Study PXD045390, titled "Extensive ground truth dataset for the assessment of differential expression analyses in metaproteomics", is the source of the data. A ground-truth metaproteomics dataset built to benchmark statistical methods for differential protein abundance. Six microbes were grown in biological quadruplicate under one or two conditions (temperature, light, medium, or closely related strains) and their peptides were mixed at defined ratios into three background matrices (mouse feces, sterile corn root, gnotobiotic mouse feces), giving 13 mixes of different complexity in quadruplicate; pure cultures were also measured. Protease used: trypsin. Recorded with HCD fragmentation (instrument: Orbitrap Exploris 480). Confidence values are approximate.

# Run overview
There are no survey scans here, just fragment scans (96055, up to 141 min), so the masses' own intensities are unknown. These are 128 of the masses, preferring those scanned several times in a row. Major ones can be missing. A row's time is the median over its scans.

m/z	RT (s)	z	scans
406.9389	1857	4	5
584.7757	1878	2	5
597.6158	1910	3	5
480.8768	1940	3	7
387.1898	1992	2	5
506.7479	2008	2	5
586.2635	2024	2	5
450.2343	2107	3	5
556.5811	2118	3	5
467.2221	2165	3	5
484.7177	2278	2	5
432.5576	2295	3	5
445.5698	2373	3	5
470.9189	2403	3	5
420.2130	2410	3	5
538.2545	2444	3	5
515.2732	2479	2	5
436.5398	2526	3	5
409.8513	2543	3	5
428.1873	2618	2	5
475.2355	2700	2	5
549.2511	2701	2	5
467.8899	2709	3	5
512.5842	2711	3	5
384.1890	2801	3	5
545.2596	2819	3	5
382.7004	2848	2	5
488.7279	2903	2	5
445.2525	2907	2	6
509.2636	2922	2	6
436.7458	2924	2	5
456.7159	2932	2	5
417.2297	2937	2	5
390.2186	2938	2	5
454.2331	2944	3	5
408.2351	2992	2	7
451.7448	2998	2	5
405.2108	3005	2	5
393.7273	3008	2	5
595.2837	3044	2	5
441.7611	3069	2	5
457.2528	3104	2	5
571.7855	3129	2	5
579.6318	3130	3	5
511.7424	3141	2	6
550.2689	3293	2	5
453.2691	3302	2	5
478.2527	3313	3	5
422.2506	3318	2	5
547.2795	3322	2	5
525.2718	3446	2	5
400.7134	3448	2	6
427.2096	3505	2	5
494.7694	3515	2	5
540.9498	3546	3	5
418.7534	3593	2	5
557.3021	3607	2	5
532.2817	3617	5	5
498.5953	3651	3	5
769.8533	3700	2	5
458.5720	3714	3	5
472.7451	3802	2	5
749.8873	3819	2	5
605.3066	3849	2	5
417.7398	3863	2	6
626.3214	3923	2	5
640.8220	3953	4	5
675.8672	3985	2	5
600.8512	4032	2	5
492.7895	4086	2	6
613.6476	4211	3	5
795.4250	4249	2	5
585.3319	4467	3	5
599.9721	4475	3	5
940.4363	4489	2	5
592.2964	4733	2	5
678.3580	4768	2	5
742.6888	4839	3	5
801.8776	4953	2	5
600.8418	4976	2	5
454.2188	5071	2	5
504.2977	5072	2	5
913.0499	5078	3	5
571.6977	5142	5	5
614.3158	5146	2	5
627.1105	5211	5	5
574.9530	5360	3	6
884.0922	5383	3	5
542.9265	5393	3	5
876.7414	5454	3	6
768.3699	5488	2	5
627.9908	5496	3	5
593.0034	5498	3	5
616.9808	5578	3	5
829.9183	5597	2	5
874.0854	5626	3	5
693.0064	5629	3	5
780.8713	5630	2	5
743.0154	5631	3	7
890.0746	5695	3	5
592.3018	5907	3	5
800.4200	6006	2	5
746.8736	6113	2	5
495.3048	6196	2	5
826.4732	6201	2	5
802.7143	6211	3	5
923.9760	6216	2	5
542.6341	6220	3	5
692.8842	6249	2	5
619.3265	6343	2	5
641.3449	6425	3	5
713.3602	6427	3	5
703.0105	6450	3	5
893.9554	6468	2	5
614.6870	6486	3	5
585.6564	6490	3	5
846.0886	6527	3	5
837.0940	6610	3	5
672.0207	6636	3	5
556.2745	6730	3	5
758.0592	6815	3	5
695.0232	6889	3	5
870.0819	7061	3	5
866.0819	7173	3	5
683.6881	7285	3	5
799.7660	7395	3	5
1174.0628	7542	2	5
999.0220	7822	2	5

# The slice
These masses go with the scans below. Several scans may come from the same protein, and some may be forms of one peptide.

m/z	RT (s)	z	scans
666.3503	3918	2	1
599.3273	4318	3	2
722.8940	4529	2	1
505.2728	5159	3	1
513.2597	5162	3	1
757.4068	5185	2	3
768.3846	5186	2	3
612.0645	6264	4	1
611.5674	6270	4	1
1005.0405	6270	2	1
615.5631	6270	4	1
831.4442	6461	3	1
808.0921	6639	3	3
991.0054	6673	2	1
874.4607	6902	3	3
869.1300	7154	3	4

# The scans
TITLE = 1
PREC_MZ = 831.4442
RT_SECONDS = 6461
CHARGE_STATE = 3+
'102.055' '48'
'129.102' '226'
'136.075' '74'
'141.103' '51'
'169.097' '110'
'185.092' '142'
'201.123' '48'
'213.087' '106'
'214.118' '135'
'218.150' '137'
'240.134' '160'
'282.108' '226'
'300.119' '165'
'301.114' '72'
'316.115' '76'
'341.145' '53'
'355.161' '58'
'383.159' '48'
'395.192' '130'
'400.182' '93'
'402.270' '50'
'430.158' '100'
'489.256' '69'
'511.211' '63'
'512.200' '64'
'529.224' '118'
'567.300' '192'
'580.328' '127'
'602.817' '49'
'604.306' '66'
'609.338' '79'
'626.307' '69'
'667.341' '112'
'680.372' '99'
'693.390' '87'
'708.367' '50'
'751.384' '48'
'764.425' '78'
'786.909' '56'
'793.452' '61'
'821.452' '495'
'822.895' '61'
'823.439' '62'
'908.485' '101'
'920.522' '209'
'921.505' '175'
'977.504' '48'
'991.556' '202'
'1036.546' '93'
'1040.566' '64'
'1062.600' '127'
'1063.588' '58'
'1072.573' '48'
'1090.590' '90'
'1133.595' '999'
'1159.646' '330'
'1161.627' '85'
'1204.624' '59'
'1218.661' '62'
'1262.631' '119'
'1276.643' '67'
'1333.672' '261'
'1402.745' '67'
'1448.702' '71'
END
Top candidate: DPSINVIHTINEPAAVGAYQALKA
Match confidence: very high
From: Solute-binding component of ABC transporter (RL0489, Q1MM20, Rhizobium johnstonii)
Assigned peaks:
E immonium	102.055
Y immonium	136.075
internal PA-CO	141.103
internal PA	169.097
a2	185.092
y2-NH3	201.123
b2	213.087
internal NV	214.118
y2	218.150
internal PAA	240.134
b3-H2O	282.108
b3	300.119
internal NEP	341.145
b4-H2O	395.192
y4	402.270
b9++	489.256
y12++	580.328
b11++	602.817
b6	626.307
b12++	667.341
y6	693.390
b14++	751.384
y7	764.425
b15++	786.909
y8	821.452
y9	920.522
b9	977.504
y10	991.556
y20++	1040.566
y11	1062.600
b10-H2O	1072.573
b10	1090.590
y12	1159.646
b11	1204.624
b12	1333.672
y14	1402.745

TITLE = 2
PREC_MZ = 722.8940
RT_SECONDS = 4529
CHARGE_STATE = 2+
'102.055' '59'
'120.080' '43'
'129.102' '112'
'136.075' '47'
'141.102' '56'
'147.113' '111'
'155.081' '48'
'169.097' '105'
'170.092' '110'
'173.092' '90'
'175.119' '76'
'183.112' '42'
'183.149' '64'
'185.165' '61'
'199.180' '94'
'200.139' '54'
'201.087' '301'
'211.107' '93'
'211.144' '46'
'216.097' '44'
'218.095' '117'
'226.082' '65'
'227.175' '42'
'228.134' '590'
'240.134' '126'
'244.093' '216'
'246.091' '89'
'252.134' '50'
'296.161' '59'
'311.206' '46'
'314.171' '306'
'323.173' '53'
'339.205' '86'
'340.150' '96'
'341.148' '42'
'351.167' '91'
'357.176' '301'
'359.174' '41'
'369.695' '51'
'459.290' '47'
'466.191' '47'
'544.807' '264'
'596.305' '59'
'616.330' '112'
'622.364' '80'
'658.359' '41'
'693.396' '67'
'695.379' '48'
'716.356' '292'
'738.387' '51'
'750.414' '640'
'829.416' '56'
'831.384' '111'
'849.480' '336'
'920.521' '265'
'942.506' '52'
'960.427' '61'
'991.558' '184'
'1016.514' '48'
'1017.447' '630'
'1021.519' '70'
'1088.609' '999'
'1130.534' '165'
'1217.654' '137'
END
Top candidate: INEPAAVGAYQALK
Match confidence: very high
From: Solute-binding component of ABC transporter (RL0489, Q1MM20, Rhizobium johnstonii)
Assigned peaks:
E immonium	102.055
y1-H2O	129.102
Y immonium	136.075
internal PA-CO	141.102
y1	147.113
internal PA	169.097
a2	200.139
b2-NH3	211.107
internal NE-CO	216.097
internal NE-H2O	226.082
b2	228.134
internal PAA	240.134
internal NE	244.093
internal PAAV	339.205
b3-NH3	340.150
internal NEP	341.148
b3	357.176
y4	459.290
y11++	544.807
b6	596.305
y6	693.396
b7	695.379
y7	750.414
y8	849.480
y9	920.521
y10	991.558
y11	1088.609
y12	1217.654

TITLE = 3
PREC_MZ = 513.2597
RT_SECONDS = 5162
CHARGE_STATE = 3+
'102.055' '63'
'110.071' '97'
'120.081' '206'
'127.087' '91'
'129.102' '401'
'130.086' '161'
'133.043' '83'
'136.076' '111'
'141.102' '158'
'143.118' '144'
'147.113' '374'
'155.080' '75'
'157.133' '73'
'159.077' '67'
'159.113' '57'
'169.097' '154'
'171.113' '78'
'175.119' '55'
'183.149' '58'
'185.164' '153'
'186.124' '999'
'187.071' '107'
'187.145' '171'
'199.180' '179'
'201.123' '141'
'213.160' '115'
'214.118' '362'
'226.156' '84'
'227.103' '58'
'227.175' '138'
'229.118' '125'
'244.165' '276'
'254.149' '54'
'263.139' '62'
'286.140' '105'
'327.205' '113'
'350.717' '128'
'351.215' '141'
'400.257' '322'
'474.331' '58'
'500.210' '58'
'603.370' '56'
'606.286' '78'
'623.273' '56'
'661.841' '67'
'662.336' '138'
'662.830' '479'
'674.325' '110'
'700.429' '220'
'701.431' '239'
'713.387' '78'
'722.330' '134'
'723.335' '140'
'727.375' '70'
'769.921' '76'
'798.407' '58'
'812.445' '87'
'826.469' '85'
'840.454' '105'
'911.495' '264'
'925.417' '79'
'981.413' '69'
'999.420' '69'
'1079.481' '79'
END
Top candidate: NVLIVSVDGGC[+57.0215]PGVK plus an aluminium ion in place of three protons (+23.958 Da), site not determined
Match confidence: low
From: Solute-binding component of ABC transporter (RL0489, Q1MM20, Rhizobium johnstonii), if the peptide is right
Assigned peaks:
y1-H2O	129.102
y1-NH3	130.086
C(cam) immonium	133.043
y1	147.113
a2	186.124
b2	214.118
internal PGV	254.149
b3	327.205
y4	400.257
y10++	500.210
y12++	606.286
y13++	662.830
y7	674.325
y10-H2O	981.413
y10	999.420

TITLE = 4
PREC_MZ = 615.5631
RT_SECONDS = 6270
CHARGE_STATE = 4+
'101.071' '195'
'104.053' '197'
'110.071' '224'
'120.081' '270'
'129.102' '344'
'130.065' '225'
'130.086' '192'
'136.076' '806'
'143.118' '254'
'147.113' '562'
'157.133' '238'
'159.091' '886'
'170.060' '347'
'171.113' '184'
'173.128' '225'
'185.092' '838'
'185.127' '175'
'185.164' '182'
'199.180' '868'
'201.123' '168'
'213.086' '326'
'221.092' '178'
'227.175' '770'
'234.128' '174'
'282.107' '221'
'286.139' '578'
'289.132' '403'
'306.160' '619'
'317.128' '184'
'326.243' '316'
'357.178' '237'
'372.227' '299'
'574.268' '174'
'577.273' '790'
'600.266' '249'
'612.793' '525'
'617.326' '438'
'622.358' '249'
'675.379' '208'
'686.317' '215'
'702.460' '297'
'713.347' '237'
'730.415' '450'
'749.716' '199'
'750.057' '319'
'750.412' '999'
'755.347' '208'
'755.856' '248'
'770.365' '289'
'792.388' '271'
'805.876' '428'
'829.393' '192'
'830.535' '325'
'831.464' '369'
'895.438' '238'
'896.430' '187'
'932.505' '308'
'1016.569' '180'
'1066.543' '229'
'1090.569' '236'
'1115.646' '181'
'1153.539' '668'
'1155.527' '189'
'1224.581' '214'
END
Top candidate: DPSINVIHTINEPAAVGAYQALK with a potassium ion in place of a proton (+37.956 Da); the site is not settled
Match confidence: low
From: Solute-binding component of ABC transporter (RL0489, Q1MM20, Rhizobium johnstonii), if the peptide is right
Assigned peaks:
Q immonium	101.071
H immonium	110.071
y1-H2O	129.102
y1-NH3	130.086
Y immonium	136.076
y1	147.113
a2	185.092
b2	213.086
b3-H2O	282.107
y5	622.358
b12++	686.317
y21+++	749.716
y21+++ M+1	750.057
y7	750.412
b14++	770.365
y15++	792.388
b15++	805.876
b10	1090.569

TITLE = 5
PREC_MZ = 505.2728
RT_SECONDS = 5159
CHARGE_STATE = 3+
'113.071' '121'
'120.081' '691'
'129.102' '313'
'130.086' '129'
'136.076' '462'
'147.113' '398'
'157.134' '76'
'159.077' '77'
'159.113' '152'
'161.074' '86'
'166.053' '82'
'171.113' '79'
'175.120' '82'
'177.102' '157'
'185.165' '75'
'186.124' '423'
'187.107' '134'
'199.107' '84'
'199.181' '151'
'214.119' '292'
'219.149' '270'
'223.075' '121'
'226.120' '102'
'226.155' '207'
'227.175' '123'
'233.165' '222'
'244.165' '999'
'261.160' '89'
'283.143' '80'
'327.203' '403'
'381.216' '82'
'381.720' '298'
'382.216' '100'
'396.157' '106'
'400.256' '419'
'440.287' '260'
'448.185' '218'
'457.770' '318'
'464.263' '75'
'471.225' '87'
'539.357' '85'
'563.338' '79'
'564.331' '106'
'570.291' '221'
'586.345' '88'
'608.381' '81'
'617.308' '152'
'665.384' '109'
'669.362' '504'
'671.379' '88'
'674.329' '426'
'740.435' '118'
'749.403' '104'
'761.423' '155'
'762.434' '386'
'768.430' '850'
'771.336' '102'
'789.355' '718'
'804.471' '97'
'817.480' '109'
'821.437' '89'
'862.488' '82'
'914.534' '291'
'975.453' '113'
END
Top candidate: NVLIVSVDGGC[+57.0215]PGVK
Match confidence: very high
From: Solute-binding component of ABC transporter (RL0489, Q1MM20, Rhizobium johnstonii)
Assigned peaks:
y1-H2O	129.102
y1-NH3	130.086
y1	147.113
a2	186.124
b2	214.119
b3	327.203
y4	400.256
b4	440.287
b5	539.357
b6-H2O	608.381
y6	617.308
y7	674.329
y8	789.355
y10	975.453

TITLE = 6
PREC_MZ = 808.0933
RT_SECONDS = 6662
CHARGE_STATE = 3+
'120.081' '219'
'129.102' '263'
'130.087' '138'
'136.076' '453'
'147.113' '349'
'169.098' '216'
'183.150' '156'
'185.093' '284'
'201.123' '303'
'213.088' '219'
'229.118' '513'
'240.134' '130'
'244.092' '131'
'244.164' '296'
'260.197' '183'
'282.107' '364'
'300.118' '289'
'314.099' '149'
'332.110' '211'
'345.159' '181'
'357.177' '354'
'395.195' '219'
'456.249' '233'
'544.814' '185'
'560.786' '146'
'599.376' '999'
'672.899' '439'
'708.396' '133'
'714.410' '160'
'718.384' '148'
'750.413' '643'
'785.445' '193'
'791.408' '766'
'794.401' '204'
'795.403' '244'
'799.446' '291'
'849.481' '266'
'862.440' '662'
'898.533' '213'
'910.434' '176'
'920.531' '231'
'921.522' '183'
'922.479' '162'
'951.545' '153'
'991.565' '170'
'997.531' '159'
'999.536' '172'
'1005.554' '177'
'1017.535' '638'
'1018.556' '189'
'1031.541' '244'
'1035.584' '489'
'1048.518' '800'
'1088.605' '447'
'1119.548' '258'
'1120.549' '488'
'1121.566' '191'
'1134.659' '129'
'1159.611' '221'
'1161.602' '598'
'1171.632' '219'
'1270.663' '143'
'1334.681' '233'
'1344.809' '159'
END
Relative to scan 1, this peptide measures about 70.05 Da lighter. Shared peaks include scan 1's b2 and b3. Shifted by that mass, divided by the ion's charge: that scan's y20++ to 1005.554 (y19++ here).
Top candidate: DPSINVIHTIN[+0.9840]EPAAVGAYQALK
Match confidence: low
Other contenders: DPSIN[+0.9840]VIHTINEPAAVGAYQALK (very low)
Too few site-determining ions to place the modification firmly.
From: Solute-binding component of ABC transporter (RL0489, Q1MM20, Rhizobium johnstonii)
Assigned peaks, taking the likeliest candidate:
y1-H2O	129.102
y1-NH3	130.087
Y immonium	136.076
y1	147.113
a2	185.093
b2	213.088
internal PAA	240.134
y2	260.197
b3-H2O	282.107
b3	300.118
b4-H2O	395.195
y11++	544.814
y7	750.413
y8	849.481
y9	920.531
y10	991.565
y19++	1005.554
y11	1088.605
b12	1334.681

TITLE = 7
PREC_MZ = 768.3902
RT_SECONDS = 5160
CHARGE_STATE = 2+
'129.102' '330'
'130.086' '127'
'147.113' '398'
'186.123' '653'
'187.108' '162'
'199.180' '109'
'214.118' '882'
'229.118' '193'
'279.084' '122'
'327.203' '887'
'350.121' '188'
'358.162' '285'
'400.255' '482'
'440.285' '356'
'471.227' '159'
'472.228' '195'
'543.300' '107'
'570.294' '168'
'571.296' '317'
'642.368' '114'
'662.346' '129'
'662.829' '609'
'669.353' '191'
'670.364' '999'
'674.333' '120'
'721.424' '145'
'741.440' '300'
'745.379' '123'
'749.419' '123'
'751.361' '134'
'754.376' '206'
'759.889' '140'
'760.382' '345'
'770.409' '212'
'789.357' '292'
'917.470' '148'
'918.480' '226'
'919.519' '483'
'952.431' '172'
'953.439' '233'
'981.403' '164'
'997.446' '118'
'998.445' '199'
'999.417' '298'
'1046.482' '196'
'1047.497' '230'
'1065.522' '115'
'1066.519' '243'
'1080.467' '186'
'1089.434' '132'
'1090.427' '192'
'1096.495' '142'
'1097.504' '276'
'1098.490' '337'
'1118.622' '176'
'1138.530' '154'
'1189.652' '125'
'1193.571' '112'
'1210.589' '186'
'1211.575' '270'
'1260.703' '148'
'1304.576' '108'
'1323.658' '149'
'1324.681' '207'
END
Against scan 5, this peptide measures about 21.97 Da heavier. The peaks in common include that scan's b2, b3, b4, y1, y4 and y7.
Top candidate: NVLIVSVDGGC[+57.0215]PGVK with a sodium ion in place of a proton (+21.982 Da) (unlocalised)
Match confidence: high
From: Solute-binding component of ABC transporter (RL0489, Q1MM20, Rhizobium johnstonii)
Assigned peaks:
y1-H2O	129.102
y1-NH3	130.086
y1	147.113
a2	186.123
b2	214.118
b3	327.203
y4	400.255
b4	440.285
y7	674.333
prec-NH3++	759.889
y10	997.446
y11	1096.495

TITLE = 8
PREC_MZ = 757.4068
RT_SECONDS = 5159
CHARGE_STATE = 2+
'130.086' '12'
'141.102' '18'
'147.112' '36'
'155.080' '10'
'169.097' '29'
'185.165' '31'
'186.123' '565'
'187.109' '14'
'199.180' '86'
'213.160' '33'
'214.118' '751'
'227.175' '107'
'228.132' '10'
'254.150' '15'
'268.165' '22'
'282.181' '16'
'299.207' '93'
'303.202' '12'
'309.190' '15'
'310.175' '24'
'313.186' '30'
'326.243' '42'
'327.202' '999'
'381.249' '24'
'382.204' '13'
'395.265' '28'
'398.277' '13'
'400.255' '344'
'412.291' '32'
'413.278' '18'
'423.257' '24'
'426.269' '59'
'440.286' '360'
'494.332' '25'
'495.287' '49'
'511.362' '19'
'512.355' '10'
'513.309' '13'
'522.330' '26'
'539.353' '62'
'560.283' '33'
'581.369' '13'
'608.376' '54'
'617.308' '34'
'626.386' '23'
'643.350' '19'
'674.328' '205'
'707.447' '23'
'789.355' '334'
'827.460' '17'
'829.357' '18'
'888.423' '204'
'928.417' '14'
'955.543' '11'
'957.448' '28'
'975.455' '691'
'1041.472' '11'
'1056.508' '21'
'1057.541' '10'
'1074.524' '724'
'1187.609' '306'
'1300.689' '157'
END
The same neutral mass as scan 5, in a different charge state and at about the same time. The peaks in common include scan 5's b4, b5, y1, y4, y6, y7, y8 and y10.
Top candidate: NVLIVSVDGGC[+57.0215]PGVK
Match confidence: very high
From: Solute-binding component of ABC transporter (RL0489, Q1MM20, Rhizobium johnstonii)
Assigned peaks:
y1-NH3	130.086
y1	147.112
internal PG	155.080
internal VS-H2O	169.097
internal VL-CO	185.165
a2	186.123
internal VS	187.109
internal LI-CO	199.180
internal VL	213.160
b2	214.118
internal LI	227.175
internal PGV	254.150
a3	299.207
y3	303.202
b3-H2O	309.190
b3-NH3	310.175
internal VLI	326.243
b3	327.202
y4	400.255
a4	412.291
internal LIVS	413.278
b4-NH3	423.257
b4	440.286
a5	511.362
b5-NH3	522.330
b5	539.353
y5	560.283
b6-H2O	608.376
y6	617.308
b6	626.386
y7	674.328
b7-H2O	707.447
y8	789.355
y9	888.423
y10-H2O	957.448
y10	975.455
y11-H2O	1056.508
y11	1074.524
y12	1187.609
y13	1300.689

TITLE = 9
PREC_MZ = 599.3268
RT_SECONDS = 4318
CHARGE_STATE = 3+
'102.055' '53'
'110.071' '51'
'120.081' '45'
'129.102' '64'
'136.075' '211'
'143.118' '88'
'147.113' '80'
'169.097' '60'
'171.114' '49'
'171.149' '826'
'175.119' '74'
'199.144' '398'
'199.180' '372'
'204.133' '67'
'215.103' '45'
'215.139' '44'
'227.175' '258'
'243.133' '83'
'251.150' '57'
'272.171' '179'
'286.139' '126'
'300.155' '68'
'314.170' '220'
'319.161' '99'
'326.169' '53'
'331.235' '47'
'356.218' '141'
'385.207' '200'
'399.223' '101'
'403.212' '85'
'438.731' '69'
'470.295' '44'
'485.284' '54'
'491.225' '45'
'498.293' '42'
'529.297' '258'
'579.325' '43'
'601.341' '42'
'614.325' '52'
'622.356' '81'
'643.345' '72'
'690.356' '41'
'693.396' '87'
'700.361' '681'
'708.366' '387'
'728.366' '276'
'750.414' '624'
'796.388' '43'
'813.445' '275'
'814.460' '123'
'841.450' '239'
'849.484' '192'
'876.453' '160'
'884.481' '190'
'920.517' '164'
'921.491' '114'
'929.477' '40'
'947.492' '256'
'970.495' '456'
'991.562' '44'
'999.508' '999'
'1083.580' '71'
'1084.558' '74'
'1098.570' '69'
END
Relative to scan 2, this peptide measures about 351.19 Da heavier. Recurring here: that scan's y1, y6, y7, y8, y9 and y10. Shifted by that mass: that scan's b2 to 579.325 (b5 here), b3 to 708.366 (b6 here), b6 to 947.492 (b9 here).
Top candidate: IHTINEPAAVGAYQALK
Match confidence: very high
From: Solute-binding component of ABC transporter (RL0489, Q1MM20, Rhizobium johnstonii)
Assigned peaks:
E immonium	102.055
H immonium	110.071
y1-H2O	129.102
Y immonium	136.075
y1	147.113
b2	251.150
y3	331.235
b7++	403.212
b8++	438.731
b5	579.325
y5	622.356
b6-H2O	690.356
y6	693.396
b6	708.366
y7	750.414
y8	849.484
b8	876.453
y9	920.517
b9-H2O	929.477
b9	947.492
y10	991.562

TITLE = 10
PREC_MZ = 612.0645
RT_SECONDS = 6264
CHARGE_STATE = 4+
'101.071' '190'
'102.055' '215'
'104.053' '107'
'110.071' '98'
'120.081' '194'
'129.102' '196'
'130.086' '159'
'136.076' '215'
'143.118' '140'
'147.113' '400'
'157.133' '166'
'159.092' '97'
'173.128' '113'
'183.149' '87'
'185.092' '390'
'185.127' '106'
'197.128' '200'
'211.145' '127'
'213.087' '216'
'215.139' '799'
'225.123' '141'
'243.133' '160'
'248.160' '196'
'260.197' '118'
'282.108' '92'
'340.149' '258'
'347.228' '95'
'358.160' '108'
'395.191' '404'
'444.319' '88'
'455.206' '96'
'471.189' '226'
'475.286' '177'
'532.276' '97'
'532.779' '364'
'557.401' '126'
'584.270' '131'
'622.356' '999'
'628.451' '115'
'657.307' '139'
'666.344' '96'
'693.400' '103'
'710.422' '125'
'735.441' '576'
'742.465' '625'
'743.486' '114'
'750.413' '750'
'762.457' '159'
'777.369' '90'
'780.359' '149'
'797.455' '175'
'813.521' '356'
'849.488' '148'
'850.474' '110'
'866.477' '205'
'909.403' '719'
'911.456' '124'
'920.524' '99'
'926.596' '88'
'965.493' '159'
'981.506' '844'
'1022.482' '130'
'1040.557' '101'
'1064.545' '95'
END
Top candidate: DPSINVIHTINEPAAVGAYQALK plus an aluminium ion in place of three protons (+23.958 Da), site not determined
Match confidence: low
From: Solute-binding component of ABC transporter (RL0489, Q1MM20, Rhizobium johnstonii), if the peptide is right
Assigned peaks:
Q immonium	101.071
H immonium	110.071
y1-H2O	129.102
y1-NH3	130.086
Y immonium	136.076
y1	147.113
a2	185.092
b2	213.087
y2	260.197
b3-H2O	282.108
b4-H2O	395.191
y5	622.356
y6	693.400
y7	750.413
y8	849.488
y9	920.524
y20-H2O++	1064.545

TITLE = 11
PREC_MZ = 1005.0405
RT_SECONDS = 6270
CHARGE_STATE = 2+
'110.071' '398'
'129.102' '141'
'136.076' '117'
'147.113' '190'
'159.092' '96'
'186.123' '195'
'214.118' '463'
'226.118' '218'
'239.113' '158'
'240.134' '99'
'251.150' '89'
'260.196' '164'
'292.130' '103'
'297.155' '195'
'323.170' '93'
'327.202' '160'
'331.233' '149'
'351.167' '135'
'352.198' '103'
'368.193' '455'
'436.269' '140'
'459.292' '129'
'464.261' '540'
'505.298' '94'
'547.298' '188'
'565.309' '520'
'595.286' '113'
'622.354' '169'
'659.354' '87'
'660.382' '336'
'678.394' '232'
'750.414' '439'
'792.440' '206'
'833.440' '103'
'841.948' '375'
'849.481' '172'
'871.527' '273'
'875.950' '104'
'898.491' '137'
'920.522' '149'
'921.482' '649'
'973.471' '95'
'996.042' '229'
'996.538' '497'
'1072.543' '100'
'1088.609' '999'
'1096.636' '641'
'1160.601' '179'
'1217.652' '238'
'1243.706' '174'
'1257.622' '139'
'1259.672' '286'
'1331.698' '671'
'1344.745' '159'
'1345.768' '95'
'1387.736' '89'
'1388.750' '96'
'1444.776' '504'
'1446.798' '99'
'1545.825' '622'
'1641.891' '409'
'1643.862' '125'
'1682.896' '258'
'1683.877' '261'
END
Against scan 9, the neutral mass is about 213.11 Da heavier. The peaks in common include scan 9's y1, y3, y5, y7, y8 and y9. Moved by the same mass: that scan's b2 to 464.261 (b4 here), b5 to 792.440 (b7 here), b6 to 921.482 (b8 here), b9 to 1160.601 (b11 here).
Top candidate: NVIHTINEPAAVGAYQALK
Match confidence: very high
From: Solute-binding component of ABC transporter (RL0489, Q1MM20, Rhizobium johnstonii)
Assigned peaks:
H immonium	110.071
y1-H2O	129.102
Y immonium	136.076
y1	147.113
a2	186.123
b2	214.118
internal HT	239.113
internal PAA	240.134
internal IH	251.150
y2	260.196
internal YQ	292.130
b3	327.202
y3	331.233
internal IHT	352.198
a4	436.269
y4	459.292
b4	464.261
b5-H2O	547.298
b5	565.309
y5	622.354
b6-H2O	660.382
b6	678.394
y7	750.414
b7	792.440
y16-NH3++	833.440
y16++	841.948
y8	849.481
y17++	898.491
y9	920.522
b8	921.482
prec-H2O++	996.042
prec-NH3++	996.538
b10-NH3	1072.543
y11	1088.609
b11	1160.601
y12	1217.652
b12	1259.672
y13	1331.698
b14	1387.736
b14 M+1	1388.750
y14	1444.776
y15	1545.825
y16	1682.896

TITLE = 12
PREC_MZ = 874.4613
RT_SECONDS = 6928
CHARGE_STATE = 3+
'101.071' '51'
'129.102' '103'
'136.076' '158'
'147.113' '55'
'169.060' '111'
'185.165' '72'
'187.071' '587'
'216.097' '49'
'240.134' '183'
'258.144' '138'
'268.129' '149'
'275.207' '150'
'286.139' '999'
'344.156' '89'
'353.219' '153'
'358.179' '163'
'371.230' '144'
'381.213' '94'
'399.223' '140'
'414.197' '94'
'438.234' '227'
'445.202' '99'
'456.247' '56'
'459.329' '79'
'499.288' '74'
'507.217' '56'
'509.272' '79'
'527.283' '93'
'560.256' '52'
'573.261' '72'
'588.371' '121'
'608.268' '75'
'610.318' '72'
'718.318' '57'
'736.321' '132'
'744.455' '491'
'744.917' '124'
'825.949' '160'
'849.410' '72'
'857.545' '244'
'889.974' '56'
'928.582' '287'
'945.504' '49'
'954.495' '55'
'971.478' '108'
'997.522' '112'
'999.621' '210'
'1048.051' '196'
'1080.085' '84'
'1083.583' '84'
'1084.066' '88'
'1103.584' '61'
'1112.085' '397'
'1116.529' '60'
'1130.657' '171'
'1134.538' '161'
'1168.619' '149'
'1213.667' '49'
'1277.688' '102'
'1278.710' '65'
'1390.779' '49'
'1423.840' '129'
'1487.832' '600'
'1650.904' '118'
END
Top candidate: EGVIGATSQQYPLM[+15.9949]MAALGVEAIKK
Match confidence: high
From: Solute-binding component of ABC transporter (RL0489, Q1MM20, Rhizobium johnstonii)
Assigned peaks:
Q immonium	101.071
y1-H2O	129.102
Y immonium	136.076
y1	147.113
b2-H2O	169.060
b2	187.071
internal SQ	216.097
a3	258.144
b3-H2O	268.129
y2	275.207
b3	286.139
internal SQQ	344.156
internal PLM[+15.9949]	358.179
a4	371.230
b4-H2O	381.213
b4	399.223
b5-H2O	438.234
internal TSQQ	445.202
b5	456.247
y4	459.329
a6	499.288
internal SQQY	507.217
b6-H2O	509.272
b6	527.283
internal PLM[+15.9949]MA	560.256
y5	588.371
b7-H2O	610.318
y7	744.455
y15++	825.949
y8	857.545
y16++	889.974
y9	928.582
y17-NH3++	945.504
b10	971.478
y18++	997.522
y10	999.621
y19++	1048.051
y21-CH4SO++	1080.085
y21++	1112.085
b11-H2O	1116.529
y11	1130.657
b11	1134.538
y22++	1168.619
y12	1277.688
y13	1390.779
y14-CH4SO	1423.840
y14	1487.832
y15	1650.904

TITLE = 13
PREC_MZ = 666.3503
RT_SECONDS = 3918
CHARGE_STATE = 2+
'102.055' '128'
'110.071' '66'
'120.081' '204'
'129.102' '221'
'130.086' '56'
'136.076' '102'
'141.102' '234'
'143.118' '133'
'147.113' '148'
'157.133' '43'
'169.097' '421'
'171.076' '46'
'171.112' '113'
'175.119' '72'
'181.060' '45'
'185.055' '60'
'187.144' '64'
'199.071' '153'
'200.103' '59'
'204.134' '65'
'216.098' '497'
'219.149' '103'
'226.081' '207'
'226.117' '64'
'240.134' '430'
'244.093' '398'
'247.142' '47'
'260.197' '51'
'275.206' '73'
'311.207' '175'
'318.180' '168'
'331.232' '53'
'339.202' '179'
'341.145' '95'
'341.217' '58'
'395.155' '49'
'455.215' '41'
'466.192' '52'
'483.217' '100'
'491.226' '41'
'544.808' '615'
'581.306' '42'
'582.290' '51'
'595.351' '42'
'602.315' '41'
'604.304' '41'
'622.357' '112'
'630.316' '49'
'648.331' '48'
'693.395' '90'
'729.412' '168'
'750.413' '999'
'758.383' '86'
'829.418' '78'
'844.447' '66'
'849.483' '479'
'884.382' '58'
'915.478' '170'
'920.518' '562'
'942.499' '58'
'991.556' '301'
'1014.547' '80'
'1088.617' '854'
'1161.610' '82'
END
Against scan 2, this peptide measures about 113.09 Da lighter. Shared peaks include that scan's y1, y6, y7, y8, y9, y10, y11 and y11++. Moved by the same mass: scan 2's b3 to 244.093 (b2 here), b6 to 483.217 (b5 here), b7 to 582.290 (b6 here).
Top candidate: NEPAAVGAYQALK
Match confidence: very high
From: Solute-binding component of ABC transporter (RL0489, Q1MM20, Rhizobium johnstonii)
Assigned peaks:
E immonium	102.055
y1-H2O	129.102
y1-NH3	130.086
Y immonium	136.076
internal PA-CO	141.102
internal AV-CO	143.118
y1	147.113
internal PA	169.097
internal AV	171.112
internal QA	200.103
a2	216.098
b2-H2O	226.081
internal PAA	240.134
b2	244.093
y2	260.197
y3	331.232
internal PAAV	339.202
b3	341.145
b4-NH3	395.155
b5-NH3	466.192
b5	483.217
y11++	544.808
b6	582.290
y5	622.357
y6	693.395
y7	750.413
y8	849.483
y9	920.518
y10	991.556
y11	1088.617

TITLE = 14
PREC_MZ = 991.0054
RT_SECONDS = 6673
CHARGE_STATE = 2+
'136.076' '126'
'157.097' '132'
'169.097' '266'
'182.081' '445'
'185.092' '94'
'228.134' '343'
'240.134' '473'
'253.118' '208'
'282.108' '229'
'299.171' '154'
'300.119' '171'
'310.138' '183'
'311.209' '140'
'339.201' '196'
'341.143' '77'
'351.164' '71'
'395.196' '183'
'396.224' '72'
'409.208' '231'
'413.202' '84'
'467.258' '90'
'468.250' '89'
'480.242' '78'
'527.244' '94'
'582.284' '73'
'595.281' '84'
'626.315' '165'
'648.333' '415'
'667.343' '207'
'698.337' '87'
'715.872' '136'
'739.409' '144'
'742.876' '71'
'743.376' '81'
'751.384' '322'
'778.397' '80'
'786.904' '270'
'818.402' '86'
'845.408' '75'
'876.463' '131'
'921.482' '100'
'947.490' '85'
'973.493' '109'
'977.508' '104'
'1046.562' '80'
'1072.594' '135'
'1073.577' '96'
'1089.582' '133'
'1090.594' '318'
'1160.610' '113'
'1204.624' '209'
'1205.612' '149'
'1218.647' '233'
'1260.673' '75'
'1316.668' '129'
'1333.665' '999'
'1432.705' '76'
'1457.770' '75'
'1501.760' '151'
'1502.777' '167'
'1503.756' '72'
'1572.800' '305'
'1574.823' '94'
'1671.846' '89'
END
Against scan 1, this peptide measures about 511.31 Da lighter. The peaks in common include that scan's b6, b9, b10, b11, b12, b12++, b14++ and b15++. Moved by the same mass: scan 1's y6 to 182.081 (y1 here), y7 to 253.118 (y2 here), y8 to 310.138 (y3 here), y9 to 409.208 (y4 here), y10 to 480.242 (y5 here).
Top candidate: DPSINVIHTINEPAAVGAY
Match confidence: very high
From: Solute-binding component of ABC transporter (RL0489, Q1MM20, Rhizobium johnstonii)
Assigned peaks:
Y immonium	136.076
internal VG	157.097
internal PA	169.097
y1	182.081
a2	185.092
internal IN	228.134
internal PAA	240.134
y2	253.118
b3-H2O	282.108
internal AAVG	299.171
b3	300.119
y3	310.138
internal PAAV	339.201
internal NEP	341.143
b4-H2O	395.196
internal PAAVG	396.224
y4	409.208
b4	413.202
internal PAAVGA	467.258
y5	480.242
b5	527.244
b6	626.315
y7	648.333
b12++	667.343
b13++	715.872
b7	739.409
b14-NH3++	742.876
b14-NH3++ M+1	743.376
b14++	751.384
b15-NH3++	778.397
b15++	786.904
b8	876.463
b9	977.508
b10-H2O	1072.594
b10-NH3	1073.577
b10	1090.594
b11	1204.624
b12-NH3	1316.668
b12	1333.665
b14	1501.760
b15	1572.800
b16	1671.846

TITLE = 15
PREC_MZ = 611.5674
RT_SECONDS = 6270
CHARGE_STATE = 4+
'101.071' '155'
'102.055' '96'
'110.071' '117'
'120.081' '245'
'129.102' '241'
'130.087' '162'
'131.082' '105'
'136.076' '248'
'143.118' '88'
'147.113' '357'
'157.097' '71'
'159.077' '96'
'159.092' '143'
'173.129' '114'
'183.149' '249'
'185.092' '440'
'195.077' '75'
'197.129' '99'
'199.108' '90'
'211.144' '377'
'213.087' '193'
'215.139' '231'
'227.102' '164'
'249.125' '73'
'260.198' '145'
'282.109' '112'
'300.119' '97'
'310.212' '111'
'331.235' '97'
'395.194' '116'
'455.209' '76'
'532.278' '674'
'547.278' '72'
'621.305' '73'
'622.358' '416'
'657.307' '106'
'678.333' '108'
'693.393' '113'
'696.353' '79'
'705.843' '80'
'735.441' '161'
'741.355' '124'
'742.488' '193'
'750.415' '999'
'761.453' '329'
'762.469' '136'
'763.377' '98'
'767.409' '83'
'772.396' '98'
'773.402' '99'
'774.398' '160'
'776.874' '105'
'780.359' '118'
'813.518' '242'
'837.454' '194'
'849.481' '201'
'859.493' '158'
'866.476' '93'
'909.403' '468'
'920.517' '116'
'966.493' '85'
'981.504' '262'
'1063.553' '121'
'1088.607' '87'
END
Compared with scan 11, the neutral mass is about 434.17 Da heavier. Shared peaks include scan 11's y1, y2, y3, y5, y7, y8, y9 and y11.
Top candidate: DPSINVIHTINEPAAVGAYQALK, carrying a sodium ion in place of a proton (+21.982 Da) at an undetermined site
Match confidence: high
From: Solute-binding component of ABC transporter (RL0489, Q1MM20, Rhizobium johnstonii)
Assigned peaks:
Q immonium	101.071
H immonium	110.071
y1-H2O	129.102
y1-NH3	130.087
Y immonium	136.076
y1	147.113
a2	185.092
b2-H2O	195.077
b2	213.087
y2	260.198
b3-H2O	282.109
b3	300.119
y3	331.235
b4-H2O	395.194
y5	622.358
b12++	678.333
y6	693.393
y7	750.415
y8	849.481
y9	920.517
y11	1088.607

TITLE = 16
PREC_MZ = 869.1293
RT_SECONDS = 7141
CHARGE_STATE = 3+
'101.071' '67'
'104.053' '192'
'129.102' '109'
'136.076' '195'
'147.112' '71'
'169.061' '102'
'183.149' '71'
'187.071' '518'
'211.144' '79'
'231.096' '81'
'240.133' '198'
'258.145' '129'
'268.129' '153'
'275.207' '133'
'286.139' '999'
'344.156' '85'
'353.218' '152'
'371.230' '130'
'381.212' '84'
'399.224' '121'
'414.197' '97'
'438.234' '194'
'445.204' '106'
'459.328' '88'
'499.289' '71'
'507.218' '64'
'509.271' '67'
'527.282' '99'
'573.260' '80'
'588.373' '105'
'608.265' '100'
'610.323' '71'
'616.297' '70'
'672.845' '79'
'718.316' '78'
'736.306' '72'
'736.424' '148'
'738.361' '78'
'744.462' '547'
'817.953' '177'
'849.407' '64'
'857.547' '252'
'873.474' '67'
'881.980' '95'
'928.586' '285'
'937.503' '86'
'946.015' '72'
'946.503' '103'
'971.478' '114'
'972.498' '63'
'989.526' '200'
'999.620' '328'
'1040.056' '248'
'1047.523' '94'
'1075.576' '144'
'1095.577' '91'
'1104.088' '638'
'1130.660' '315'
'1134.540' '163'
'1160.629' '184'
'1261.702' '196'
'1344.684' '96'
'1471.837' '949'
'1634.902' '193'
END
Relative to scan 12, the neutral mass is about 16.00 Da lighter. Shared peaks include that scan's y2, y4, y5, y7, y8, y9, y10 and y11. Moved by the same mass, divided by the ion's charge: scan 12's y12 to 1261.702, y14 to 1471.837, y15 to 1634.902, y15++ to 817.953, y16++ to 881.980.
Top candidate: EGVIGATSQQYPLMMAALGVEAIKK
Match confidence: very high
From: Solute-binding component of ABC transporter (RL0489, Q1MM20, Rhizobium johnstonii)
Assigned peaks:
Q immonium	101.071
M immonium	104.053
y1-H2O	129.102
Y immonium	136.076
y1	147.112
b2-H2O	169.061
internal PL-CO	183.149
b2	187.071
internal PL	211.144
a3	258.145
b3-H2O	268.129
y2	275.207
b3	286.139
internal SQQ	344.156
a4	371.230
b4-H2O	381.212
b4	399.224
b5-H2O	438.234
internal TSQQ	445.204
y4	459.328
a6	499.289
internal SQQY	507.218
b6-H2O	509.271
b6	527.282
y5	588.373
b7-H2O	610.323
y14++	736.424
y7	744.462
y15++	817.953
y8	857.547
y16-NH3++	873.474
y16++	881.980
y9	928.586
y17-NH3++	937.503
y17++	946.015
b10	971.478
y18++	989.526
y10	999.620
y19++	1040.056
y20++	1075.576
y21-NH3++	1095.577
y21++	1104.088
y11	1130.660
b11	1134.540
y22++	1160.629
y12	1261.702
b13	1344.684
y14	1471.837
y15	1634.902

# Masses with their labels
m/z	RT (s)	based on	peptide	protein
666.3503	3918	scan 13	NEPAAVGAYQALK	Solute-binding component of ABC transporter (Q1MM20)
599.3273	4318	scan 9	IHTINEPAAVGAYQALK	Solute-binding component of ABC transporter (Q1MM20)
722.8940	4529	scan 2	INEPAAVGAYQALK	Solute-binding component of ABC transporter (Q1MM20)
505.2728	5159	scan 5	NVLIVSVDGGC[+57.0215]PGVK	Solute-binding component of ABC transporter (Q1MM20)
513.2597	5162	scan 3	NVLIVSVDGGC[+57.0215]PGVK + an aluminium ion in place of three protons (+23.958 Da) (site open) (only a guess)	Solute-binding component of ABC transporter (Q1MM20), if the peptide is right
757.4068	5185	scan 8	NVLIVSVDGGC[+57.0215]PGVK	Solute-binding component of ABC transporter (Q1MM20)
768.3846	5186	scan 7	NVLIVSVDGGC[+57.0215]PGVK, carrying a sodium ion in place of a proton (+21.982 Da) at an undetermined site	Solute-binding component of ABC transporter (Q1MM20)
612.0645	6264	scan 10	DPSINVIHTINEPAAVGAYQALK with an aluminium ion in place of three protons (+23.958 Da) (unlocalised) (only a guess)	Solute-binding component of ABC transporter (Q1MM20), if the peptide is right
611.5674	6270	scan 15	DPSINVIHTINEPAAVGAYQALK and a sodium ion in place of a proton (+21.982 Da), position not fixed by the fragments	Solute-binding component of ABC transporter (Q1MM20)
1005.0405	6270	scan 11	NVIHTINEPAAVGAYQALK	Solute-binding component of ABC transporter (Q1MM20)
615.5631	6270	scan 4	DPSINVIHTINEPAAVGAYQALK with a potassium ion in place of a proton (+37.956 Da) (unlocalised) (only a guess)	Solute-binding component of ABC transporter (Q1MM20), if the peptide is right
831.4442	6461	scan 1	DPSINVIHTINEPAAVGAYQALKA	Solute-binding component of ABC transporter (Q1MM20)
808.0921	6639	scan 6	DPSINVIHTIN[+0.9840]EPAAVGAYQALK (site uncertain)	Solute-binding component of ABC transporter (Q1MM20)
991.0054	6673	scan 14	DPSINVIHTINEPAAVGAY	Solute-binding component of ABC transporter (Q1MM20)
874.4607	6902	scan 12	EGVIGATSQQYPLM[+15.9949]MAALGVEAIKK	Solute-binding component of ABC transporter (Q1MM20)
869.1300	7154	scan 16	EGVIGATSQQYPLMMAALGVEAIKK	Solute-binding component of ABC transporter (Q1MM20)

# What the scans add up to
- Scans 1, 2, 5, 6, 7, 8, 9, 11, 12, 13, 14, 15 and 16: 9 peptides of Solute-binding component of ABC transporter (RL0489, Q1MM20, Rhizobium johnstonii). These scans cover residues 222-245, 251-265 and 269-293 of its 339 residues. Scans 3, 4 and 10 may belong here too.